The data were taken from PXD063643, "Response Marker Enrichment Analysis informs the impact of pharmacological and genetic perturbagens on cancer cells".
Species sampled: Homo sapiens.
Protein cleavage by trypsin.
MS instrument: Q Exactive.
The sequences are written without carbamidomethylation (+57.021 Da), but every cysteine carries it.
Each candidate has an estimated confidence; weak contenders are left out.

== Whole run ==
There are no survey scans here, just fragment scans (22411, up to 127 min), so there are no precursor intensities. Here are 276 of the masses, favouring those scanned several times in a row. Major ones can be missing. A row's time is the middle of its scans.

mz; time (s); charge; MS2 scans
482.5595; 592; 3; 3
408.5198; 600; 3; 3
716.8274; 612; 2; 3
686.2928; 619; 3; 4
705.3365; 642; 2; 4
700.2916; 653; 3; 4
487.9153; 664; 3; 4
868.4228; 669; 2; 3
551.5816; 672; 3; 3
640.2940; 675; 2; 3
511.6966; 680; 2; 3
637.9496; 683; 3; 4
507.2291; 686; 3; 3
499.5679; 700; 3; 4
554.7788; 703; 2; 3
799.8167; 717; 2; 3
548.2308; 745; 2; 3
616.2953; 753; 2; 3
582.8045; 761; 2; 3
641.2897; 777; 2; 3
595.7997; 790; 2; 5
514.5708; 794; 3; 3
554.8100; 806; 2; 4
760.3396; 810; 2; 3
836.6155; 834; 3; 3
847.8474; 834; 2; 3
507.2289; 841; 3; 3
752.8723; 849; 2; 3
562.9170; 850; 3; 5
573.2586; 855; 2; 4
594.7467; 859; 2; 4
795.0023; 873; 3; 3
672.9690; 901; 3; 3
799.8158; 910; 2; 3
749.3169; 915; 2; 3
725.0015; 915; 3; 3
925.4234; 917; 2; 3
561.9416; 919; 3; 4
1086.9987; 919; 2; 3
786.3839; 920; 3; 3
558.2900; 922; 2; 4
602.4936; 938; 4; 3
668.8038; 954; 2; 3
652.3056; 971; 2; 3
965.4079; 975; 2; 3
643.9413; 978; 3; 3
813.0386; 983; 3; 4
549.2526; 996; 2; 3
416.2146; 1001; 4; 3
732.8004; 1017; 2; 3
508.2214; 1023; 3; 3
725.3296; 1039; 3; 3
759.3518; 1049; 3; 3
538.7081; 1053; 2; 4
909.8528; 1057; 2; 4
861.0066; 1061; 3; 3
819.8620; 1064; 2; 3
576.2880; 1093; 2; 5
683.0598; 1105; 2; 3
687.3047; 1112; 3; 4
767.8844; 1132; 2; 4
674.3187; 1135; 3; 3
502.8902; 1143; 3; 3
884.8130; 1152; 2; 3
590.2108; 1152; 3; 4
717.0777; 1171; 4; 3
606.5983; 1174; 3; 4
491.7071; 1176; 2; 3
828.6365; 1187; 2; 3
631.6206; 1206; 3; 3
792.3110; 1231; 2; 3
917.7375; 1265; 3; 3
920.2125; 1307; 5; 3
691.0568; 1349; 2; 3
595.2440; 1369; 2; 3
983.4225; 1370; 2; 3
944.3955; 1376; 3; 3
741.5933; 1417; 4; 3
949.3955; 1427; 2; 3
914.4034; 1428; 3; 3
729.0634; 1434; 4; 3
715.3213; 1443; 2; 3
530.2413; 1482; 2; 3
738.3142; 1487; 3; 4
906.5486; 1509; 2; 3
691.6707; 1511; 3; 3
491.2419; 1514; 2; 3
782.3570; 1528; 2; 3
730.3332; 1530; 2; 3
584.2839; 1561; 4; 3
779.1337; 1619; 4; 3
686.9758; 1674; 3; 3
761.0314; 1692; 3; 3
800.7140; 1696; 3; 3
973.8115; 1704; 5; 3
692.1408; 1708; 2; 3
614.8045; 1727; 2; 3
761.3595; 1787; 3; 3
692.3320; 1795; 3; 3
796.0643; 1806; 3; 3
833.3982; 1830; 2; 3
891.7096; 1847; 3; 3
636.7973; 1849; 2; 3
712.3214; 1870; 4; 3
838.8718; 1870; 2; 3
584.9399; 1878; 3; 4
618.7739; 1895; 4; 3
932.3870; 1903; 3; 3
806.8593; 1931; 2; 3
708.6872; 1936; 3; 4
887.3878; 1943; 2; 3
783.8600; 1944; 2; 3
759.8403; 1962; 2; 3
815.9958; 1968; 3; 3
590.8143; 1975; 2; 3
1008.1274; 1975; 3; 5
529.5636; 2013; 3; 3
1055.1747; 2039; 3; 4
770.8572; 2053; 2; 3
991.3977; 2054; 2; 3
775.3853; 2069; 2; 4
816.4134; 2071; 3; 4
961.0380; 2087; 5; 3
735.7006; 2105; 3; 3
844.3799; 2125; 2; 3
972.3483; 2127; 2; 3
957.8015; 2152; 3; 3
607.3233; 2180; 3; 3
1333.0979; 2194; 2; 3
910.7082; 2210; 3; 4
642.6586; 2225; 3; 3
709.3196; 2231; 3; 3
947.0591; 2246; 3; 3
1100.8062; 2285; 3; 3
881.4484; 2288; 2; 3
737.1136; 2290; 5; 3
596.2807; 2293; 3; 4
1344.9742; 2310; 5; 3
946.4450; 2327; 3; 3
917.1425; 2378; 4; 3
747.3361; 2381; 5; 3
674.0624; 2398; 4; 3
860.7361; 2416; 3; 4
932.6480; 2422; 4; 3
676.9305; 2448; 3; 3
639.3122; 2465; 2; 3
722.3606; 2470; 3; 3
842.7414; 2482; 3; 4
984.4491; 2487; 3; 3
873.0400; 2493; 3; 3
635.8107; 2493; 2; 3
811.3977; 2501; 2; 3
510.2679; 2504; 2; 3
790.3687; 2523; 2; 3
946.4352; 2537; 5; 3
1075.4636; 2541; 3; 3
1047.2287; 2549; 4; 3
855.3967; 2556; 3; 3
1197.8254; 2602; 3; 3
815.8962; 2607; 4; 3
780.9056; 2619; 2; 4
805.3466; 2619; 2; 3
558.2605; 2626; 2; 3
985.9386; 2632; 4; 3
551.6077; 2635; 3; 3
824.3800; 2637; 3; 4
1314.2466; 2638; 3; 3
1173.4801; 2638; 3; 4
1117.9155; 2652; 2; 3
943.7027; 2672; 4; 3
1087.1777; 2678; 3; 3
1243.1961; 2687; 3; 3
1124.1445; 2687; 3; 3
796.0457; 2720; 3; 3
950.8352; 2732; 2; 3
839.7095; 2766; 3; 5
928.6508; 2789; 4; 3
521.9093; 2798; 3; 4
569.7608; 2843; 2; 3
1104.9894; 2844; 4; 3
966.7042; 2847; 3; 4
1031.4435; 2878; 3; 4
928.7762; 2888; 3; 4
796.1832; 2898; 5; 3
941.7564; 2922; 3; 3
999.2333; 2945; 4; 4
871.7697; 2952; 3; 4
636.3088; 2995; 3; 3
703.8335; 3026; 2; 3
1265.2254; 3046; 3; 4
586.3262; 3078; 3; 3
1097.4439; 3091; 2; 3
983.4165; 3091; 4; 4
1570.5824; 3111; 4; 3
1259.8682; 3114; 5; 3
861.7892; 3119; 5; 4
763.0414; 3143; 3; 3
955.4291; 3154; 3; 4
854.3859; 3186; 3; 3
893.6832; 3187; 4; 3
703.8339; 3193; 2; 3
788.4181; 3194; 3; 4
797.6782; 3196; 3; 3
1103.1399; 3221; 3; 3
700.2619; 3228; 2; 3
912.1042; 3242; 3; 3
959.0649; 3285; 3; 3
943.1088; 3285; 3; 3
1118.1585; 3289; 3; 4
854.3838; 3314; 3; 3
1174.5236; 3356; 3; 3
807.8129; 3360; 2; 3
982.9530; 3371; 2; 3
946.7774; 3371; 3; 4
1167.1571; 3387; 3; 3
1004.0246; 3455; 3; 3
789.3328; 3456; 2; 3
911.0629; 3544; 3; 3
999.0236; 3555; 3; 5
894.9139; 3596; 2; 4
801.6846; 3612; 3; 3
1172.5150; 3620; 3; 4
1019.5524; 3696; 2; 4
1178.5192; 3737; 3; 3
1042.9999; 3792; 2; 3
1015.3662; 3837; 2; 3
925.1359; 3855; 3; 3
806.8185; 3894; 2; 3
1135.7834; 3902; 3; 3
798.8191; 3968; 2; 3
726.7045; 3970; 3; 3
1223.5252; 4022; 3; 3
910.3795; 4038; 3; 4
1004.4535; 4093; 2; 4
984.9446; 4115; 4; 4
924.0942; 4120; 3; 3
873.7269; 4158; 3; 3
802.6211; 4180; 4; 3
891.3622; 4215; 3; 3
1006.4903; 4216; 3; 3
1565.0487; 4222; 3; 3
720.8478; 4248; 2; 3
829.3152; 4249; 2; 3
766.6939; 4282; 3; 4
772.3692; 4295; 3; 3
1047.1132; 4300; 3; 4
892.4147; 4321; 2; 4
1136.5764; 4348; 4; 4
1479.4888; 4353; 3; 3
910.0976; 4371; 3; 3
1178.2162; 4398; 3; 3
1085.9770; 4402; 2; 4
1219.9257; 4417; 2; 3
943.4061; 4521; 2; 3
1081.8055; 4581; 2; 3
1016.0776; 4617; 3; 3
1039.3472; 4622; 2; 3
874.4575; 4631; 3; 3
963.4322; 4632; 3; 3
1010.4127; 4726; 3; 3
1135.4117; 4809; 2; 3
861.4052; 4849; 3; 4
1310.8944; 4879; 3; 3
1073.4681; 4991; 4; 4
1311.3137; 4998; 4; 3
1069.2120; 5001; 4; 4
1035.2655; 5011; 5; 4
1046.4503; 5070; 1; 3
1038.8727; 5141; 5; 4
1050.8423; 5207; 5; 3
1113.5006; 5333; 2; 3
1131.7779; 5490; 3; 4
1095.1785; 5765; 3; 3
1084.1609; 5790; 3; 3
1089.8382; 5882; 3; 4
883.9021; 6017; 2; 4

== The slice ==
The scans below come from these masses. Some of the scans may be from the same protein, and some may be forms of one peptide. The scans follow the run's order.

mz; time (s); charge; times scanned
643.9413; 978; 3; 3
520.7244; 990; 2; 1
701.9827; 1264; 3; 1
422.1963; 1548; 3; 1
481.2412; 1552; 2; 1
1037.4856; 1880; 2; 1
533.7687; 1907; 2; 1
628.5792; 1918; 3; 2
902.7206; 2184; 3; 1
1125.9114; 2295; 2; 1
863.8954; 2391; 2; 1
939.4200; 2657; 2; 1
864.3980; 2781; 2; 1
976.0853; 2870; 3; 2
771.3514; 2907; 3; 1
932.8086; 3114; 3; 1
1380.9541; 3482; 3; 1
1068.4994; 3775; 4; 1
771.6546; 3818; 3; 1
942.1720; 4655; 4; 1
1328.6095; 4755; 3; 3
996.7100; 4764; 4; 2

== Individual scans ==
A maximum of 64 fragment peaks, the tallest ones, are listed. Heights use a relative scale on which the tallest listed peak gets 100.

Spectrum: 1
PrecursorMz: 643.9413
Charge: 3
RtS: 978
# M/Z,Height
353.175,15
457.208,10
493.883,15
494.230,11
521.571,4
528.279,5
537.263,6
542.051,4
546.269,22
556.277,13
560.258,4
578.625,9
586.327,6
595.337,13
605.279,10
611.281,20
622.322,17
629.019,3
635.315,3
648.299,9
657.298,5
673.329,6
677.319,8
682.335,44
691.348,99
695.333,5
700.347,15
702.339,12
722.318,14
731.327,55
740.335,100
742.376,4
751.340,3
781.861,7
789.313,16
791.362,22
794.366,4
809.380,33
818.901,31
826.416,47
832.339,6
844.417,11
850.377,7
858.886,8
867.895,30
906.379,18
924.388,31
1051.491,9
Peaks accounted for: y15²⁺ (789.313), b4 (353.175), b6 (537.263), b8 (695.333), b9 (809.380), y9-H3PO4 (924.388), y13-H3PO4²⁺ (648.299), y15-H3PO4²⁺ (740.335), y18-H3PO4²⁺ (867.895), b8-H2O (677.319), b9-H2O (791.362), precursor-H3PO4³⁺ (611.281)
Candidate sequences:
1. PGPTPSGTNVGSSGRS(+79.97)PS(+79.97)K - 0.25
2. PGPTPSGTNVGS(+79.97)SGRS(+79.97)PSK - 0.25
3. PGPTPSGTNVGSS(+79.97)GRS(+79.97)PSK - 0.20
4. PGPTPSGTNVGS(+79.97)SGRSPS(+79.97)K - 0.05
5. none of these - 0.25
Positional isomers that this scan does not fully resolve.
From: Protein transport protein Sec61 subunit beta (SEC61B, P60468), if the peptide is right

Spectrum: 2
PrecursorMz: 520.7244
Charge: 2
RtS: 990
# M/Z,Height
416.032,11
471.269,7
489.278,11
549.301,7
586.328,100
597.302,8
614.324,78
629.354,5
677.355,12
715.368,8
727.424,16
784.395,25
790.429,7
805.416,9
Peaks accounted for: y4 (489.278), y5 (586.328), y6 (715.368), y4-H2O (471.269), y7-H3PO4 (784.395)
Candidate sequences:
1. SAS(+79.97)EPSLNR - 0.85
2. S(+79.97)ASEPSLNR - 0.10
Positional isomers that this scan does not fully resolve.
From: Serine/threonine-protein kinase B-raf (BRAF, P15056)

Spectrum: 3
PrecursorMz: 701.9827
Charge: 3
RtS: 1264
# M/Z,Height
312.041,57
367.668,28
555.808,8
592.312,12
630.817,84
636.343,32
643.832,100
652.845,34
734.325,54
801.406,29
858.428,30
Peaks accounted for: y6 (734.325), y6²⁺ (367.668), b9 (801.406), b10 (858.428), y6-H3PO4 (636.343)
Candidate sequences:
1. KSSEGGVGVGPGGGDEPPTS(+79.97)PR - 0.50
2. KSSEGGVGVGPGGGDEPPT(+79.97)SPR - 0.10
3. none of these - 0.40
Positional isomers that this scan does not fully resolve.
From: Insulin receptor substrate 2 (IRS2, Q9Y4H2), if the peptide is right

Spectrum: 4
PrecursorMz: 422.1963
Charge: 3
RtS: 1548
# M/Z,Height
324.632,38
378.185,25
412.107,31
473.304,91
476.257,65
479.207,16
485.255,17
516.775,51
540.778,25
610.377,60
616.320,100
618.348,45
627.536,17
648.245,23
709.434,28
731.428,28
Peaks accounted for: y4 (473.304), y5 (610.377), y6 (709.434), y8²⁺ (485.255), y8-H2O²⁺ (476.257), y9-NH3²⁺ (540.778)
Candidate sequences:
1. S(+79.97)QEMVHLVNK - 0.90
From: CD44 antigen (CD44, P16070)

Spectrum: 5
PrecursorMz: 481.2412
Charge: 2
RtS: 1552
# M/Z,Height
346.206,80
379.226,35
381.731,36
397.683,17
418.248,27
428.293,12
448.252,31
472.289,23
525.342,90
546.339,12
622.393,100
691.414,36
Peaks accounted for: y4 (428.293), y5 (525.342), y6 (622.393), y7-H3PO4 (691.414), y7-H3PO4²⁺ (346.206), y8-H3PO4²⁺ (381.731)
Candidate sequences:
1. TAS(+79.97)PPALPK - 0.99
From: PR domain zinc finger protein 2 (PRDM2, Q13029)

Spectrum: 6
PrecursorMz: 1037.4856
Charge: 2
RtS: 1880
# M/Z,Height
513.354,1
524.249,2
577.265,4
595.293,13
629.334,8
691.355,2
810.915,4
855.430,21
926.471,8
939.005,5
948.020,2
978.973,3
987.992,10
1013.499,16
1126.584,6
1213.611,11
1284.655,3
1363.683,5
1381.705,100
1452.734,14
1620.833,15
Peaks accounted for: y6 (629.334), y8 (855.430), y9 (926.471), y10 (1013.499), y11 (1126.584), y12 (1213.611), y13 (1284.655), y14 (1381.705), y14²⁺ (691.355), y15 (1452.734), y17 (1620.833), y17²⁺ (810.915), y14-H2O (1363.683), b6-H3PO4 (524.249)
Candidate sequences:
1. AQSS(+79.97)PAAPASLSAPEPASQAR - 0.80
2. AQS(+79.97)SPAAPASLSAPEPASQAR - 0.15
Positional isomers that this scan does not fully resolve.
From: Histone deacetylase 7 (HDAC7, Q8WUI4)

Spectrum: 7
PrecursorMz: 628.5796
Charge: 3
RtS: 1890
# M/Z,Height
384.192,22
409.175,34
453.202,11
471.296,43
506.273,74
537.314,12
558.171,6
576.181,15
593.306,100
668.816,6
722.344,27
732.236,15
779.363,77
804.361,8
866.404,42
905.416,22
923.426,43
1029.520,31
Peaks accounted for: y4 (506.273), y5 (593.306), y6 (722.344), y7 (779.363), y8 (866.404), y9 (923.426), y9-H2O (905.416), b5-H3PO4 (576.181)
Candidate sequences:
1. T(+79.97)HS(+79.97)TSSSLGSGESPFSR - 0.15
2. T(+79.97)HSTS(+79.97)SSLGSGESPFSR - 0.15
3. T(+79.97)HST(+79.97)SSSLGSGESPFSR - 0.10
4. THS(+79.97)TS(+79.97)SSLGSGESPFSR - 0.10
5. none of these - 0.50
Positional isomers that this scan does not fully resolve.
From: Protein NDRG3 (NDRG3, Q9UGV2), if the peptide is right

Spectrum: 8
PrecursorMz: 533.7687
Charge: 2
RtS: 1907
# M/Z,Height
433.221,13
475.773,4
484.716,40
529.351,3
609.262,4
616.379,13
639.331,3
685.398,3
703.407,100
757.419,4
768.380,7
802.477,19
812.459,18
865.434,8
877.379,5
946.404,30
Peaks accounted for: y4 (529.351), y5 (616.379), y6 (703.407), y7 (802.477), y6-H2O (685.398)
Candidate sequences:
1. S(+79.97)PVSSLQIR - 0.99
From: Protein AF-10 (MLLT10, P55197)

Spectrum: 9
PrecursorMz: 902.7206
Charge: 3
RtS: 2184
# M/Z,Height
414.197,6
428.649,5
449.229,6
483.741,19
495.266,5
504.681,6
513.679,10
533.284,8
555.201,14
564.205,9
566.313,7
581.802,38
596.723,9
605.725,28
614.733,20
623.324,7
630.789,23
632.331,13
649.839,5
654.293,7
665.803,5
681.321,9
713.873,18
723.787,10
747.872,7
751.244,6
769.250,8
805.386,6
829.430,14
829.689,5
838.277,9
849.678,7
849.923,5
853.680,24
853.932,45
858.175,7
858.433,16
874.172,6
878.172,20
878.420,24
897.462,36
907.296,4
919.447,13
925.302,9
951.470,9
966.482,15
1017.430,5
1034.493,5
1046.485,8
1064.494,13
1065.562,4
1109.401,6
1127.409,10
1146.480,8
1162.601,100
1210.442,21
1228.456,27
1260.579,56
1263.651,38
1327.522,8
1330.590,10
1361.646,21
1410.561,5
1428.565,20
Peaks accounted for: y4 (495.266), y5 (566.313), y8 (897.462), y8²⁺ (449.229), y11 (1260.579), y11²⁺ (630.789), y12 (1361.646), y12²⁺ (681.321), b6 (769.250), b7²⁺ (428.649), b13²⁺ (723.787), y9-H3PO4 (966.482), y9-H3PO4²⁺ (483.741), y10-H3PO4 (1065.562), y10-NH3 (1146.480), y10-H3PO4²⁺ (533.284), y11-H3PO4 (1162.601), y11-H3PO4²⁺ (581.802), y12-H3PO4 (1263.651), y12-H3PO4²⁺ (632.331), y19-NH3²⁺ (1034.493), b6-H2O (751.244), b7-H2O (838.277), b8-H2O (925.302), b9-H2O²⁺ (513.679), b10-H2O (1127.409), b10-H2O²⁺ (564.205), b11-H2O (1228.456), b11-H2O²⁺ (614.733), b12-H2O (1327.522), b13-H2O (1428.565)
Candidate sequences:
1. HS(+79.97)SETFSSTTTVTPVS(+79.97)PSFAHNPK - 0.50
2. HSS(+79.97)ETFSSTTTVTPVS(+79.97)PSFAHNPK - 0.30
3. HSSET(+79.97)FSSTTTVTPVS(+79.97)PSFAHNPK - 0.10
Positional isomers that this scan does not fully resolve.
From: Insulin receptor substrate 2 (IRS2, Q9Y4H2)

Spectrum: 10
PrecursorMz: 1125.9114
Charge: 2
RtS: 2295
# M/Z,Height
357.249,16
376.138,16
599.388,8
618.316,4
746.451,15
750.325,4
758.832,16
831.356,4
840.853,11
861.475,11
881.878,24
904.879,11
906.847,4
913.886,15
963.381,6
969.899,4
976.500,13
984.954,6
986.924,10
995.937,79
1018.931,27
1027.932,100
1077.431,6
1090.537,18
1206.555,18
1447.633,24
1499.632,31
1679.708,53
Peaks accounted for: y3 (357.249), y5 (599.388), y6 (746.451), y7 (861.475), y8 (976.500), y10 (1206.555), y13-H3PO4 (1447.633)
Candidate sequences:
1. VEM(+15.99)YS(+79.97)GS(+79.97)DDDDDFNKLPK - 0.45
2. VEM(+15.99)Y(+79.97)S(+79.97)GSDDDDDFNKLPK - 0.25
3. VEM(+15.99)Y(+79.97)SGS(+79.97)DDDDDFNKLPK - 0.15
Positional isomers that this scan does not fully resolve.
From: Eukaryotic translation initiation factor 5B (EIF5B, O60841)

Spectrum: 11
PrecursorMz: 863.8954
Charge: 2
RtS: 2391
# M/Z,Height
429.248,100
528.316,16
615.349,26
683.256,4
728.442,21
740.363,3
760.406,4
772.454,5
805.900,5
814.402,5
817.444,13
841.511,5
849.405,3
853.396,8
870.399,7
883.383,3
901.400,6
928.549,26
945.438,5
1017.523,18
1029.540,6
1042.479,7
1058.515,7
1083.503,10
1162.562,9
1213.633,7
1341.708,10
Peaks accounted for: y4 (429.248), y5 (528.316), y6 (615.349), y7 (728.442), y8 (841.511), y9 (928.549), y14-H3PO4 (1341.708), b10-H3PO4 (901.400)
Candidate sequences:
1. ASEGAS(+79.97)SESLLSVPGQK - 0.55
2. ASEGASS(+79.97)ESLLSVPGQK - 0.40
Positional isomers that this scan does not fully resolve.
From: DmX-like protein 2 (DMXL2, Q8TDJ6)

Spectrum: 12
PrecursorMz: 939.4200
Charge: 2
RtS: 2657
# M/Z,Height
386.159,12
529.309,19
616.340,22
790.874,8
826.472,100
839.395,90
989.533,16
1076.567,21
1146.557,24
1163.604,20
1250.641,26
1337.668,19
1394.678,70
Peaks accounted for: y10 (1076.567), y11 (1163.604), y12 (1250.641), y13 (1337.668), b12-H3PO4 (1146.557)
Candidate sequences:
1. RS(+79.97)TDSSSVSGSLQQETK picked at isotope +1 - 0.35
2. RSTDS(+79.97)SSVSGSLQQETK picked at isotope +1 - 0.15
3. RST(+79.97)DSSSVSGSLQQETK picked at isotope +1 - 0.10
4. RSTDSS(+79.97)SVSGSLQQETK picked at isotope +1 - 0.10
5. none of these - 0.30
Positional isomers that this scan does not fully resolve.
From: Caspase activity and apoptosis inhibitor 1 (CAAP1, Q9H8G2), if the peptide is right

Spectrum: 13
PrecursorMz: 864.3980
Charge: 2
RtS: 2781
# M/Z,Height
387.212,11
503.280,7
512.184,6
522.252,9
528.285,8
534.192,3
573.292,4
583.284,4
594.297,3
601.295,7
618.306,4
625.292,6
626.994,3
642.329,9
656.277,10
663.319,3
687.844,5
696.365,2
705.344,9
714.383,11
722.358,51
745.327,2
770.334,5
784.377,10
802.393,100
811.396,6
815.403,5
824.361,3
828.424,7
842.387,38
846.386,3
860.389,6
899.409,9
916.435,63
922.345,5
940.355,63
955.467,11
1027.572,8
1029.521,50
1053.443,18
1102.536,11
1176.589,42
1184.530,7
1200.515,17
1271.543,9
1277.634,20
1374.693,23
Peaks accounted for: y4 (503.280), y5 (618.306), y6 (705.344), y7 (802.393), y8 (916.435), y9 (1029.521), y10 (1176.589), y11 (1277.634), y12 (1374.693), y12²⁺ (687.844), y7-H2O (784.377), y8-NH3 (899.409), y13-H3PO4²⁺ (722.358), b5-H2O (534.192), b6-H3PO4 (601.295), b7-H3PO4 (714.383), b8-H3PO4 (828.424), precursor-H3PO4²⁺ (815.403)
Candidate sequences:
1. SVS(+79.97)PTFLNPSDENLK - 0.95
From: A-kinase anchor protein 11 (AKAP11, Q9UKA4)

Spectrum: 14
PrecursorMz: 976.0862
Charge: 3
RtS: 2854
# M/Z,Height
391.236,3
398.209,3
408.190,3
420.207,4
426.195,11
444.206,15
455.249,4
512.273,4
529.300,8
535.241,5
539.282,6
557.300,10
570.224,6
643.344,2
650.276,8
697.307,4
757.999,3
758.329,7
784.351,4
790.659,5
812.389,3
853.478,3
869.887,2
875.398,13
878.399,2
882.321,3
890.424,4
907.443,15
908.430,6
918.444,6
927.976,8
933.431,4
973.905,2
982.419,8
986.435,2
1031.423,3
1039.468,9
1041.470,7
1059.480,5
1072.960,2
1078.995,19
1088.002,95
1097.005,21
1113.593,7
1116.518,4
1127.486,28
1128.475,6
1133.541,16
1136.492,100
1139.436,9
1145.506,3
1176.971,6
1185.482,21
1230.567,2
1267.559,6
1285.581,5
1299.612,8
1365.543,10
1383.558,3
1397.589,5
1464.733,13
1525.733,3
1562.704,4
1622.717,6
Peaks accounted for: y4 (420.207), y6 (697.307), y8 (907.443), y10 (1133.541), y12 (1397.589), y20²⁺ (1185.482), b5 (444.206), y8-NH3 (890.424), y10-NH3 (1116.518), y12-H3PO4 (1299.612), y14-H3PO4 (1622.717), y17-H3PO4²⁺ (982.419), y20-H3PO4²⁺ (1136.492), y20-NH3²⁺ (1176.971), b5-H2O (426.195), b6-H2O (539.282), int. PPNPED (650.276)
Candidate sequences:
1. TGDLGIPPNPEDRS(+79.97)PS(+79.97)PEPIYNSEGK - 0.90
From: Splicing factor 1 (SF1, Q15637)

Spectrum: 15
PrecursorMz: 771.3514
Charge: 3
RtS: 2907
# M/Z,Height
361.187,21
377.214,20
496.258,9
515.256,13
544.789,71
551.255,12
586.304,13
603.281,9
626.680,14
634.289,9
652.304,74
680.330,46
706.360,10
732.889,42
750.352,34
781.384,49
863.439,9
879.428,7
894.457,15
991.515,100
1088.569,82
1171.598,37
Peaks accounted for: y4 (496.258), y6 (680.330), y7 (781.384), y8 (894.457), y9 (991.515), y10 (1088.569), y10²⁺ (544.789), y11-H3PO4 (1171.598), y11-H3PO4²⁺ (586.304), y14-H3PO4²⁺ (732.889), b6-H2O (551.255), b7-H3PO4 (652.304)
Candidate sequences:
1. HSSGSLT(+79.97)PPVT(+79.97)PPITPSSSFR - 0.55
2. HSSGS(+79.97)LTPPVT(+79.97)PPITPSSSFR - 0.10
3. HS(+79.97)SGSLTPPVT(+79.97)PPITPSSSFR - 0.10
4. HSS(+79.97)GSLTPPVT(+79.97)PPITPSSSFR - 0.10
Positional isomers that this scan does not fully resolve.
From: Juxtaposed with another zinc finger protein 1 (JAZF1, Q86VZ6)

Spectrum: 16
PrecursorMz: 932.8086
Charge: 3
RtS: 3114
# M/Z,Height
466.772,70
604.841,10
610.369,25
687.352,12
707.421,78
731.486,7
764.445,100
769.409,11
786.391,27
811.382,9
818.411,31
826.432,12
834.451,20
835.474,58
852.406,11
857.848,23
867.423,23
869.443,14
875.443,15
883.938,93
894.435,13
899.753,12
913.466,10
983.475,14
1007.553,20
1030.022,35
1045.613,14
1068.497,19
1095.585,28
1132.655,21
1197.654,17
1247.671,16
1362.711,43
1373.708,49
Peaks accounted for: y5 (610.369), y6 (707.421), y7 (764.445), y8 (835.474), y9²⁺ (466.772), y10 (1045.613), y11 (1132.655), y12 (1247.671), y13 (1362.711), y23³⁺ (834.451), b7-H3PO4 (786.391), b10-H3PO4 (1095.585), b11-H3PO4²⁺ (604.841)
Candidate sequences:
1. S(+79.97)KS(+79.97)PPKVPIVIQDDSLPAGPPPQIR - 0.99
From: SUZ RNA-binding domain-containing (SZRD1, Q7Z422)

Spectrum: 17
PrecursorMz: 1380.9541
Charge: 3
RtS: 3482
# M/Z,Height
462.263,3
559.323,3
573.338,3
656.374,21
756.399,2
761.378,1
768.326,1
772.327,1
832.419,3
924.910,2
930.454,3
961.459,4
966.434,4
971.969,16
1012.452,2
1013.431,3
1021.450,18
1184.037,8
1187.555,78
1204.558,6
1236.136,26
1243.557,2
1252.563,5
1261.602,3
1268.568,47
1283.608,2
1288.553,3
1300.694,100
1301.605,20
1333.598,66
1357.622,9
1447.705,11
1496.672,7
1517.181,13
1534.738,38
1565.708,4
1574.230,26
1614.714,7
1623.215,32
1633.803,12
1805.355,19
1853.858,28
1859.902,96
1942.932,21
Peaks accounted for: y7 (761.378), y8 (832.419), y9 (961.459), y11 (1187.555), y13 (1447.705), y14 (1534.738), y15 (1633.803), y17 (1859.902), y17²⁺ (930.454), y27²⁺ (1517.181), y29²⁺ (1623.215), y36³⁺ (1333.598), y12-NH3 (1283.608), y18-H3PO4 (1942.932), y18-H3PO4²⁺ (971.969), y18-NH3²⁺ (1012.452), y29-H3PO4²⁺ (1574.230), y29-NH3²⁺ (1614.714), y34-H3PO4²⁺ (1853.858), int. PPPPAL (573.338)
Candidate sequences:
1. AAPPPPALT(+79.97)PDSQTVDSSCKT(+79.97)PEVSFLPEEATEEAGVR - 0.40
2. AAPPPPALT(+79.97)PDSQTVDS(+79.97)SCKTPEVSFLPEEATEEAGVR - 0.15
3. AAPPPPALT(+79.97)PDSQTVDSS(+79.97)CKTPEVSFLPEEATEEAGVR - 0.15
4. AAPPPPALT(+79.97)PDS(+79.97)QTVDSSCKTPEVSFLPEEATEEAGVR - 0.10
5. none of these - 0.20
Positional isomers that this scan does not fully resolve.
From: Splicing factor, arginine/serine-rich 19 (SCAF1, Q9H7N4), if the peptide is right

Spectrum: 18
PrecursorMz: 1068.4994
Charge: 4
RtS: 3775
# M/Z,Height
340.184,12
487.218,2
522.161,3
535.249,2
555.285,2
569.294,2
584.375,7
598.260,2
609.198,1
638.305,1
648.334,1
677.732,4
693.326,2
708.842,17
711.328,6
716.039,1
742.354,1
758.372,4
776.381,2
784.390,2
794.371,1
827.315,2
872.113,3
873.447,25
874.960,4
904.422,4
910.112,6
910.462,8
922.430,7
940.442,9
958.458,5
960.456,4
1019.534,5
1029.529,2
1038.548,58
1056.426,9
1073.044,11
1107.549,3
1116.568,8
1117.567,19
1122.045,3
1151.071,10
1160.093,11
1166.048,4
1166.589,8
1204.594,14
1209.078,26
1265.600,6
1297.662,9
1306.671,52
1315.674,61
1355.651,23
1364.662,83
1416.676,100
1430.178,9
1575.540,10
Peaks accounted for: y5 (584.375), y16²⁺ (874.960), y19²⁺ (1038.548), y20²⁺ (1122.045), y22²⁺ (1209.078), y23²⁺ (1265.600), y25²⁺ (1364.662), y25³⁺ (910.112), b8 (827.315), b10 (1056.426), y19-H2O²⁺ (1029.529), y20-H3PO4²⁺ (1073.044), y21-H3PO4²⁺ (1116.568), y22-H3PO4²⁺ (1160.093), y25-H3PO4²⁺ (1315.674), y25-H2O²⁺ (1355.651), b5-H2O (522.161), b6-H2O (609.198), b10-H3PO4 (958.458)
Candidate sequences:
1. SSS(+79.97)PTSSLTQPIEM(+15.99)PTLSSS(+79.97)PTEERPTVGPGQQDNPLLK picked at isotope +1 - 0.50
2. SS(+79.97)SPTSSLTQPIEM(+15.99)PTLSSS(+79.97)PTEERPTVGPGQQDNPLLK picked at isotope +1 - 0.15
3. S(+79.97)SSPTSSLTQPIEM(+15.99)PTLSSS(+79.97)PTEERPTVGPGQQDNPLLK picked at isotope +1 - 0.05
4. none of these - 0.30
Positional isomers that this scan does not fully resolve.
From: Lysine-specific demethylase 3B (KDM3B, Q7LBC6), if the peptide is right

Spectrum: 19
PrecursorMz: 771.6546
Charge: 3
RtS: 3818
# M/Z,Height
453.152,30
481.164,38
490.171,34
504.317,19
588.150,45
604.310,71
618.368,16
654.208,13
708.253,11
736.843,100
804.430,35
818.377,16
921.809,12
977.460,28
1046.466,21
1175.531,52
Peaks accounted for: y4 (504.317), y5 (618.368), y8 (977.460), b4 (481.164), y9-H3PO4 (1046.466), y10-H3PO4 (1175.531), y13-H3PO4²⁺ (736.843), y14-H3PO4²⁺ (818.377)
Candidate sequences:
1. DSDYVYPSLES(+79.97)DEDNPIFK - 0.75
2. DSDYVYPS(+79.97)LESDEDNPIFK - 0.10
Positional isomers that this scan does not fully resolve.
From: Lysine-specific demethylase PHF2 (PHF2, O75151)

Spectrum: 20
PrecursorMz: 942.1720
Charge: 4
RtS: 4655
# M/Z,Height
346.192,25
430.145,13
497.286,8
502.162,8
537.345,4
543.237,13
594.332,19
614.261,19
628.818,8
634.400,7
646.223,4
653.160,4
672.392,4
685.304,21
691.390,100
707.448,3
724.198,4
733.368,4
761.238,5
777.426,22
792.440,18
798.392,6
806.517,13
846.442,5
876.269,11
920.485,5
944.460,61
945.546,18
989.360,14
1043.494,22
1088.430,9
Peaks accounted for: y4 (497.286), y5 (594.332), y6 (691.390), y6²⁺ (346.192), y7 (792.440), y8 (920.485), b8 (806.517)
Candidate sequences:
1. VVNPLIGLLGEYGGDSDY(+79.97)EEEEEEEQTPPPQPR - 0.25
2. VVNPLIGLLGEY(+79.97)GGDSDYEEEEEEEQTPPPQPR - 0.25
3. VVNPLIGLLGEYGGDS(+79.97)DYEEEEEEEQTPPPQPR - 0.10
4. none of these - 0.40
Positional isomers that this scan does not fully resolve.
From: RNA-binding protein 6 (RBM6, P78332), if the peptide is right

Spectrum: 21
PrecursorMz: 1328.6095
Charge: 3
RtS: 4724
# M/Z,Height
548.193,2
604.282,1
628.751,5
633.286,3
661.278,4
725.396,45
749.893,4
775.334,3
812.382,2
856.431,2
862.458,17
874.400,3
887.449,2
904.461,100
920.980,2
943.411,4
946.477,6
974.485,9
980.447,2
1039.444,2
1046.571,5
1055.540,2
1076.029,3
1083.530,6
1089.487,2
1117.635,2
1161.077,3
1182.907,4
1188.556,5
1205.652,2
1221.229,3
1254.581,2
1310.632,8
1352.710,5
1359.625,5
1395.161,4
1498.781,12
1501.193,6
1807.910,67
Peaks accounted for: y7 (725.396), y8 (862.458), y10 (1046.571), y14 (1498.781), y14²⁺ (749.893), y17 (1807.910), y17²⁺ (904.461), y19-H3PO4²⁺ (974.485), int. PPDFF (604.282)
Candidate sequences:
1. LLPNGDYLNVS(+79.97)PSDAVTTGT(+79.97)PPDFFSAALHPGGEPLR picked at isotope +1 - 0.15
2. LLPNGDYLNVS(+79.97)PS(+79.97)DAVTTGTPPDFFSAALHPGGEPLR picked at isotope +1 - 0.10
3. LLPNGDY(+79.97)LNVS(+79.97)PSDAVTTGTPPDFFSAALHPGGEPLR picked at isotope +1 - 0.05
4. LLPNGDYLNVS(+79.97)PSDAVT(+79.97)TGTPPDFFSAALHPGGEPLR picked at isotope +1 - 0.05
5. none of these - 0.65
Positional isomers that this scan does not fully resolve.
From: Insulin receptor substrate 2 (IRS2, Q9Y4H2), if the peptide is right

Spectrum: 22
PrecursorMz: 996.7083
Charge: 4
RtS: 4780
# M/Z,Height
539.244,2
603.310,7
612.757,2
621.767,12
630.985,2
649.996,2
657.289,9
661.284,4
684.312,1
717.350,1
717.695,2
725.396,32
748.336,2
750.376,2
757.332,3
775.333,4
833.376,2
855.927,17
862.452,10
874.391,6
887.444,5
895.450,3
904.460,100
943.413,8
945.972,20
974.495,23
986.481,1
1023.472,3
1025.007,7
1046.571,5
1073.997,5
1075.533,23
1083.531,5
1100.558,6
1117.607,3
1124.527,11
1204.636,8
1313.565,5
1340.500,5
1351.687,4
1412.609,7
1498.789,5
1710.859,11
Peaks accounted for: y7 (725.396), y8 (862.452), y10 (1046.571), y11 (1117.607), y12 (1204.636), y13 (1351.687), y14 (1498.789), y16 (1710.859), y16²⁺ (855.927), y17²⁺ (904.460), y17³⁺ (603.310), y19²⁺ (1023.472), y20²⁺ (1073.997), y21²⁺ (1124.527), y17-H2O²⁺ (895.450), y18-H3PO4²⁺ (945.972), y19-H3PO4²⁺ (974.495), y20-H3PO4²⁺ (1025.007), y21-H3PO4²⁺ (1075.533)
Candidate sequences:
1. LLPN(+0.98)GDY(+79.97)LNVSPSDAVTTGT(+79.97)PPDFFSAALHPGGEPLR - 0.50
2. LLPNGDYLNVS(+79.97)PSDAVTTGT(+79.97)PPDFFSAALHPGGEPLR picked at isotope +1 - 0.15
3. LLPNGDY(+79.97)LNVSPSDAVTTGT(+79.97)PPDFFSAALHPGGEPLR picked at isotope +1 - 0.10
4. LLPNGDY(+79.97)LN(+0.98)VSPSDAVTTGT(+79.97)PPDFFSAALHPGGEPLR - 0.10
5. none of these - 0.15
From: Insulin receptor substrate 2 (IRS2, Q9Y4H2)

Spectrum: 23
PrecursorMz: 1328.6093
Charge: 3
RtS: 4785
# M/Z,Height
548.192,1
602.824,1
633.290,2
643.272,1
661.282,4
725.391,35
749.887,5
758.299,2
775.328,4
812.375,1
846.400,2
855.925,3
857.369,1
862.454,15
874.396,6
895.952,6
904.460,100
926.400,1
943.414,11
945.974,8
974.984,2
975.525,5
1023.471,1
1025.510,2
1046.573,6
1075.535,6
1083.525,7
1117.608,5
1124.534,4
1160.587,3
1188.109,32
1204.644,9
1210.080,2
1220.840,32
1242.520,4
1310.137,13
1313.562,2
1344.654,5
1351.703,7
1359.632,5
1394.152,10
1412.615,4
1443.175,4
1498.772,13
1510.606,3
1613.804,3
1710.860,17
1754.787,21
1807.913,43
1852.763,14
Peaks accounted for: y7 (725.391), y8 (862.454), y9 (975.525), y10 (1046.573), y11 (1117.608), y12 (1204.644), y12²⁺ (602.824), y13 (1351.703), y14 (1498.772), y14²⁺ (749.887), y15 (1613.804), y16 (1710.860), y16²⁺ (855.925), y17 (1807.913), y17²⁺ (904.460), y19²⁺ (1023.471), y21²⁺ (1124.534), y17-NH3²⁺ (895.952), y18-H3PO4²⁺ (945.974), y21-H3PO4²⁺ (1075.535), y23-H3PO4²⁺ (1160.587), y26-H3PO4²⁺ (1310.137), y28-H3PO4²⁺ (1443.175)
Candidate sequences:
1. LLPNGDYLNVS(+79.97)PSDAVTTGT(+79.97)PPDFFSAALHPGGEPLR picked at isotope +1 - 0.55
2. LLPN(+0.98)GDY(+79.97)LNVSPSDAVTTGT(+79.97)PPDFFSAALHPGGEPLR - 0.15
3. none of these - 0.30
From: Insulin receptor substrate 2 (IRS2, Q9Y4H2), if the peptide is right

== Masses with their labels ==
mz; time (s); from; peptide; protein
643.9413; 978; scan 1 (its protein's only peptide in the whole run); PGPTPSGTNVGSSGRS(+79.97)PS(+79.97)K (only a guess); SEC61B, if the peptide is right (rests on one peptide)
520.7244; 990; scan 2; SAS(+79.97)EPSLNR (site uncertain); BRAF
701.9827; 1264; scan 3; KSSEGGVGVGPGGGDEPPTS(+79.97)PR (uncertain); IRS2, if the peptide is right
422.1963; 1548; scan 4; S(+79.97)QEMVHLVNK; CD44
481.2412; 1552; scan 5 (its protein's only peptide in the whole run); TAS(+79.97)PPALPK; PRDM2 (rests on one peptide)
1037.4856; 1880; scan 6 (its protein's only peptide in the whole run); AQSS(+79.97)PAAPASLSAPEPASQAR (site uncertain); HDAC7 (rests on one peptide)
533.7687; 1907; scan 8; S(+79.97)PVSSLQIR; MLLT10
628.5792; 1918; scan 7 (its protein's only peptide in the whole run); T(+79.97)HS(+79.97)TSSSLGSGESPFSR (only a guess); NDRG3, if the peptide is right (rests on one peptide)
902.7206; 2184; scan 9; HS(+79.97)SETFSSTTTVTPVS(+79.97)PSFAHNPK (site uncertain); IRS2
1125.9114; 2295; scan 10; VEM(+15.99)YS(+79.97)GS(+79.97)DDDDDFNKLPK (site uncertain); EIF5B
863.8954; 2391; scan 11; ASEGAS(+79.97)SESLLSVPGQK (site uncertain); DMXL2
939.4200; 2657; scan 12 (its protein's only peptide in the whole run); RS(+79.97)TDSSSVSGSLQQETK picked at isotope +1 (only a guess); CAAP1, if the peptide is right (rests on one peptide)
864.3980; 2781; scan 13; SVS(+79.97)PTFLNPSDENLK; AKAP11
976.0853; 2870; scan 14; TGDLGIPPNPEDRS(+79.97)PS(+79.97)PEPIYNSEGK; SF1
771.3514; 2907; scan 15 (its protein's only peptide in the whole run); HSSGSLT(+79.97)PPVT(+79.97)PPITPSSSFR (site uncertain); JAZF1 (rests on one peptide)
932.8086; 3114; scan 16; S(+79.97)KS(+79.97)PPKVPIVIQDDSLPAGPPPQIR; SZRD1
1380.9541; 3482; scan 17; AAPPPPALT(+79.97)PDSQTVDSSCKT(+79.97)PEVSFLPEEATEEAGVR (only a guess); SCAF1, if the peptide is right
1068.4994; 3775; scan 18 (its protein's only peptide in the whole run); SSS(+79.97)PTSSLTQPIEM(+15.99)PTLSSS(+79.97)PTEERPTVGPGQQDNPLLK picked at isotope +1 (uncertain); KDM3B, if the peptide is right (rests on one peptide)
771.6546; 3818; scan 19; DSDYVYPSLES(+79.97)DEDNPIFK (site uncertain); PHF2
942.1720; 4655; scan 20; VVNPLIGLLGEYGGDSDY(+79.97)EEEEEEEQTPPPQPR (only a guess); RBM6, if the peptide is right
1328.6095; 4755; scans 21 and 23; LLPNGDYLNVS(+79.97)PSDAVTTGT(+79.97)PPDFFSAALHPGGEPLR picked at isotope +1 (uncertain); IRS2, if the peptide is right
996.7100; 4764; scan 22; LLPN(+0.98)GDY(+79.97)LNVSPSDAVTTGT(+79.97)PPDFFSAALHPGGEPLR (modification uncertain); IRS2

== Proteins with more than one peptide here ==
- Scans 9 and 22: 2 peptides of Insulin receptor substrate 2 (IRS2, Q9Y4H2). These scans cover residues 760-796 and 1147-1170 of its 1338 residues. Scans 3, 21 and 23 may belong here too.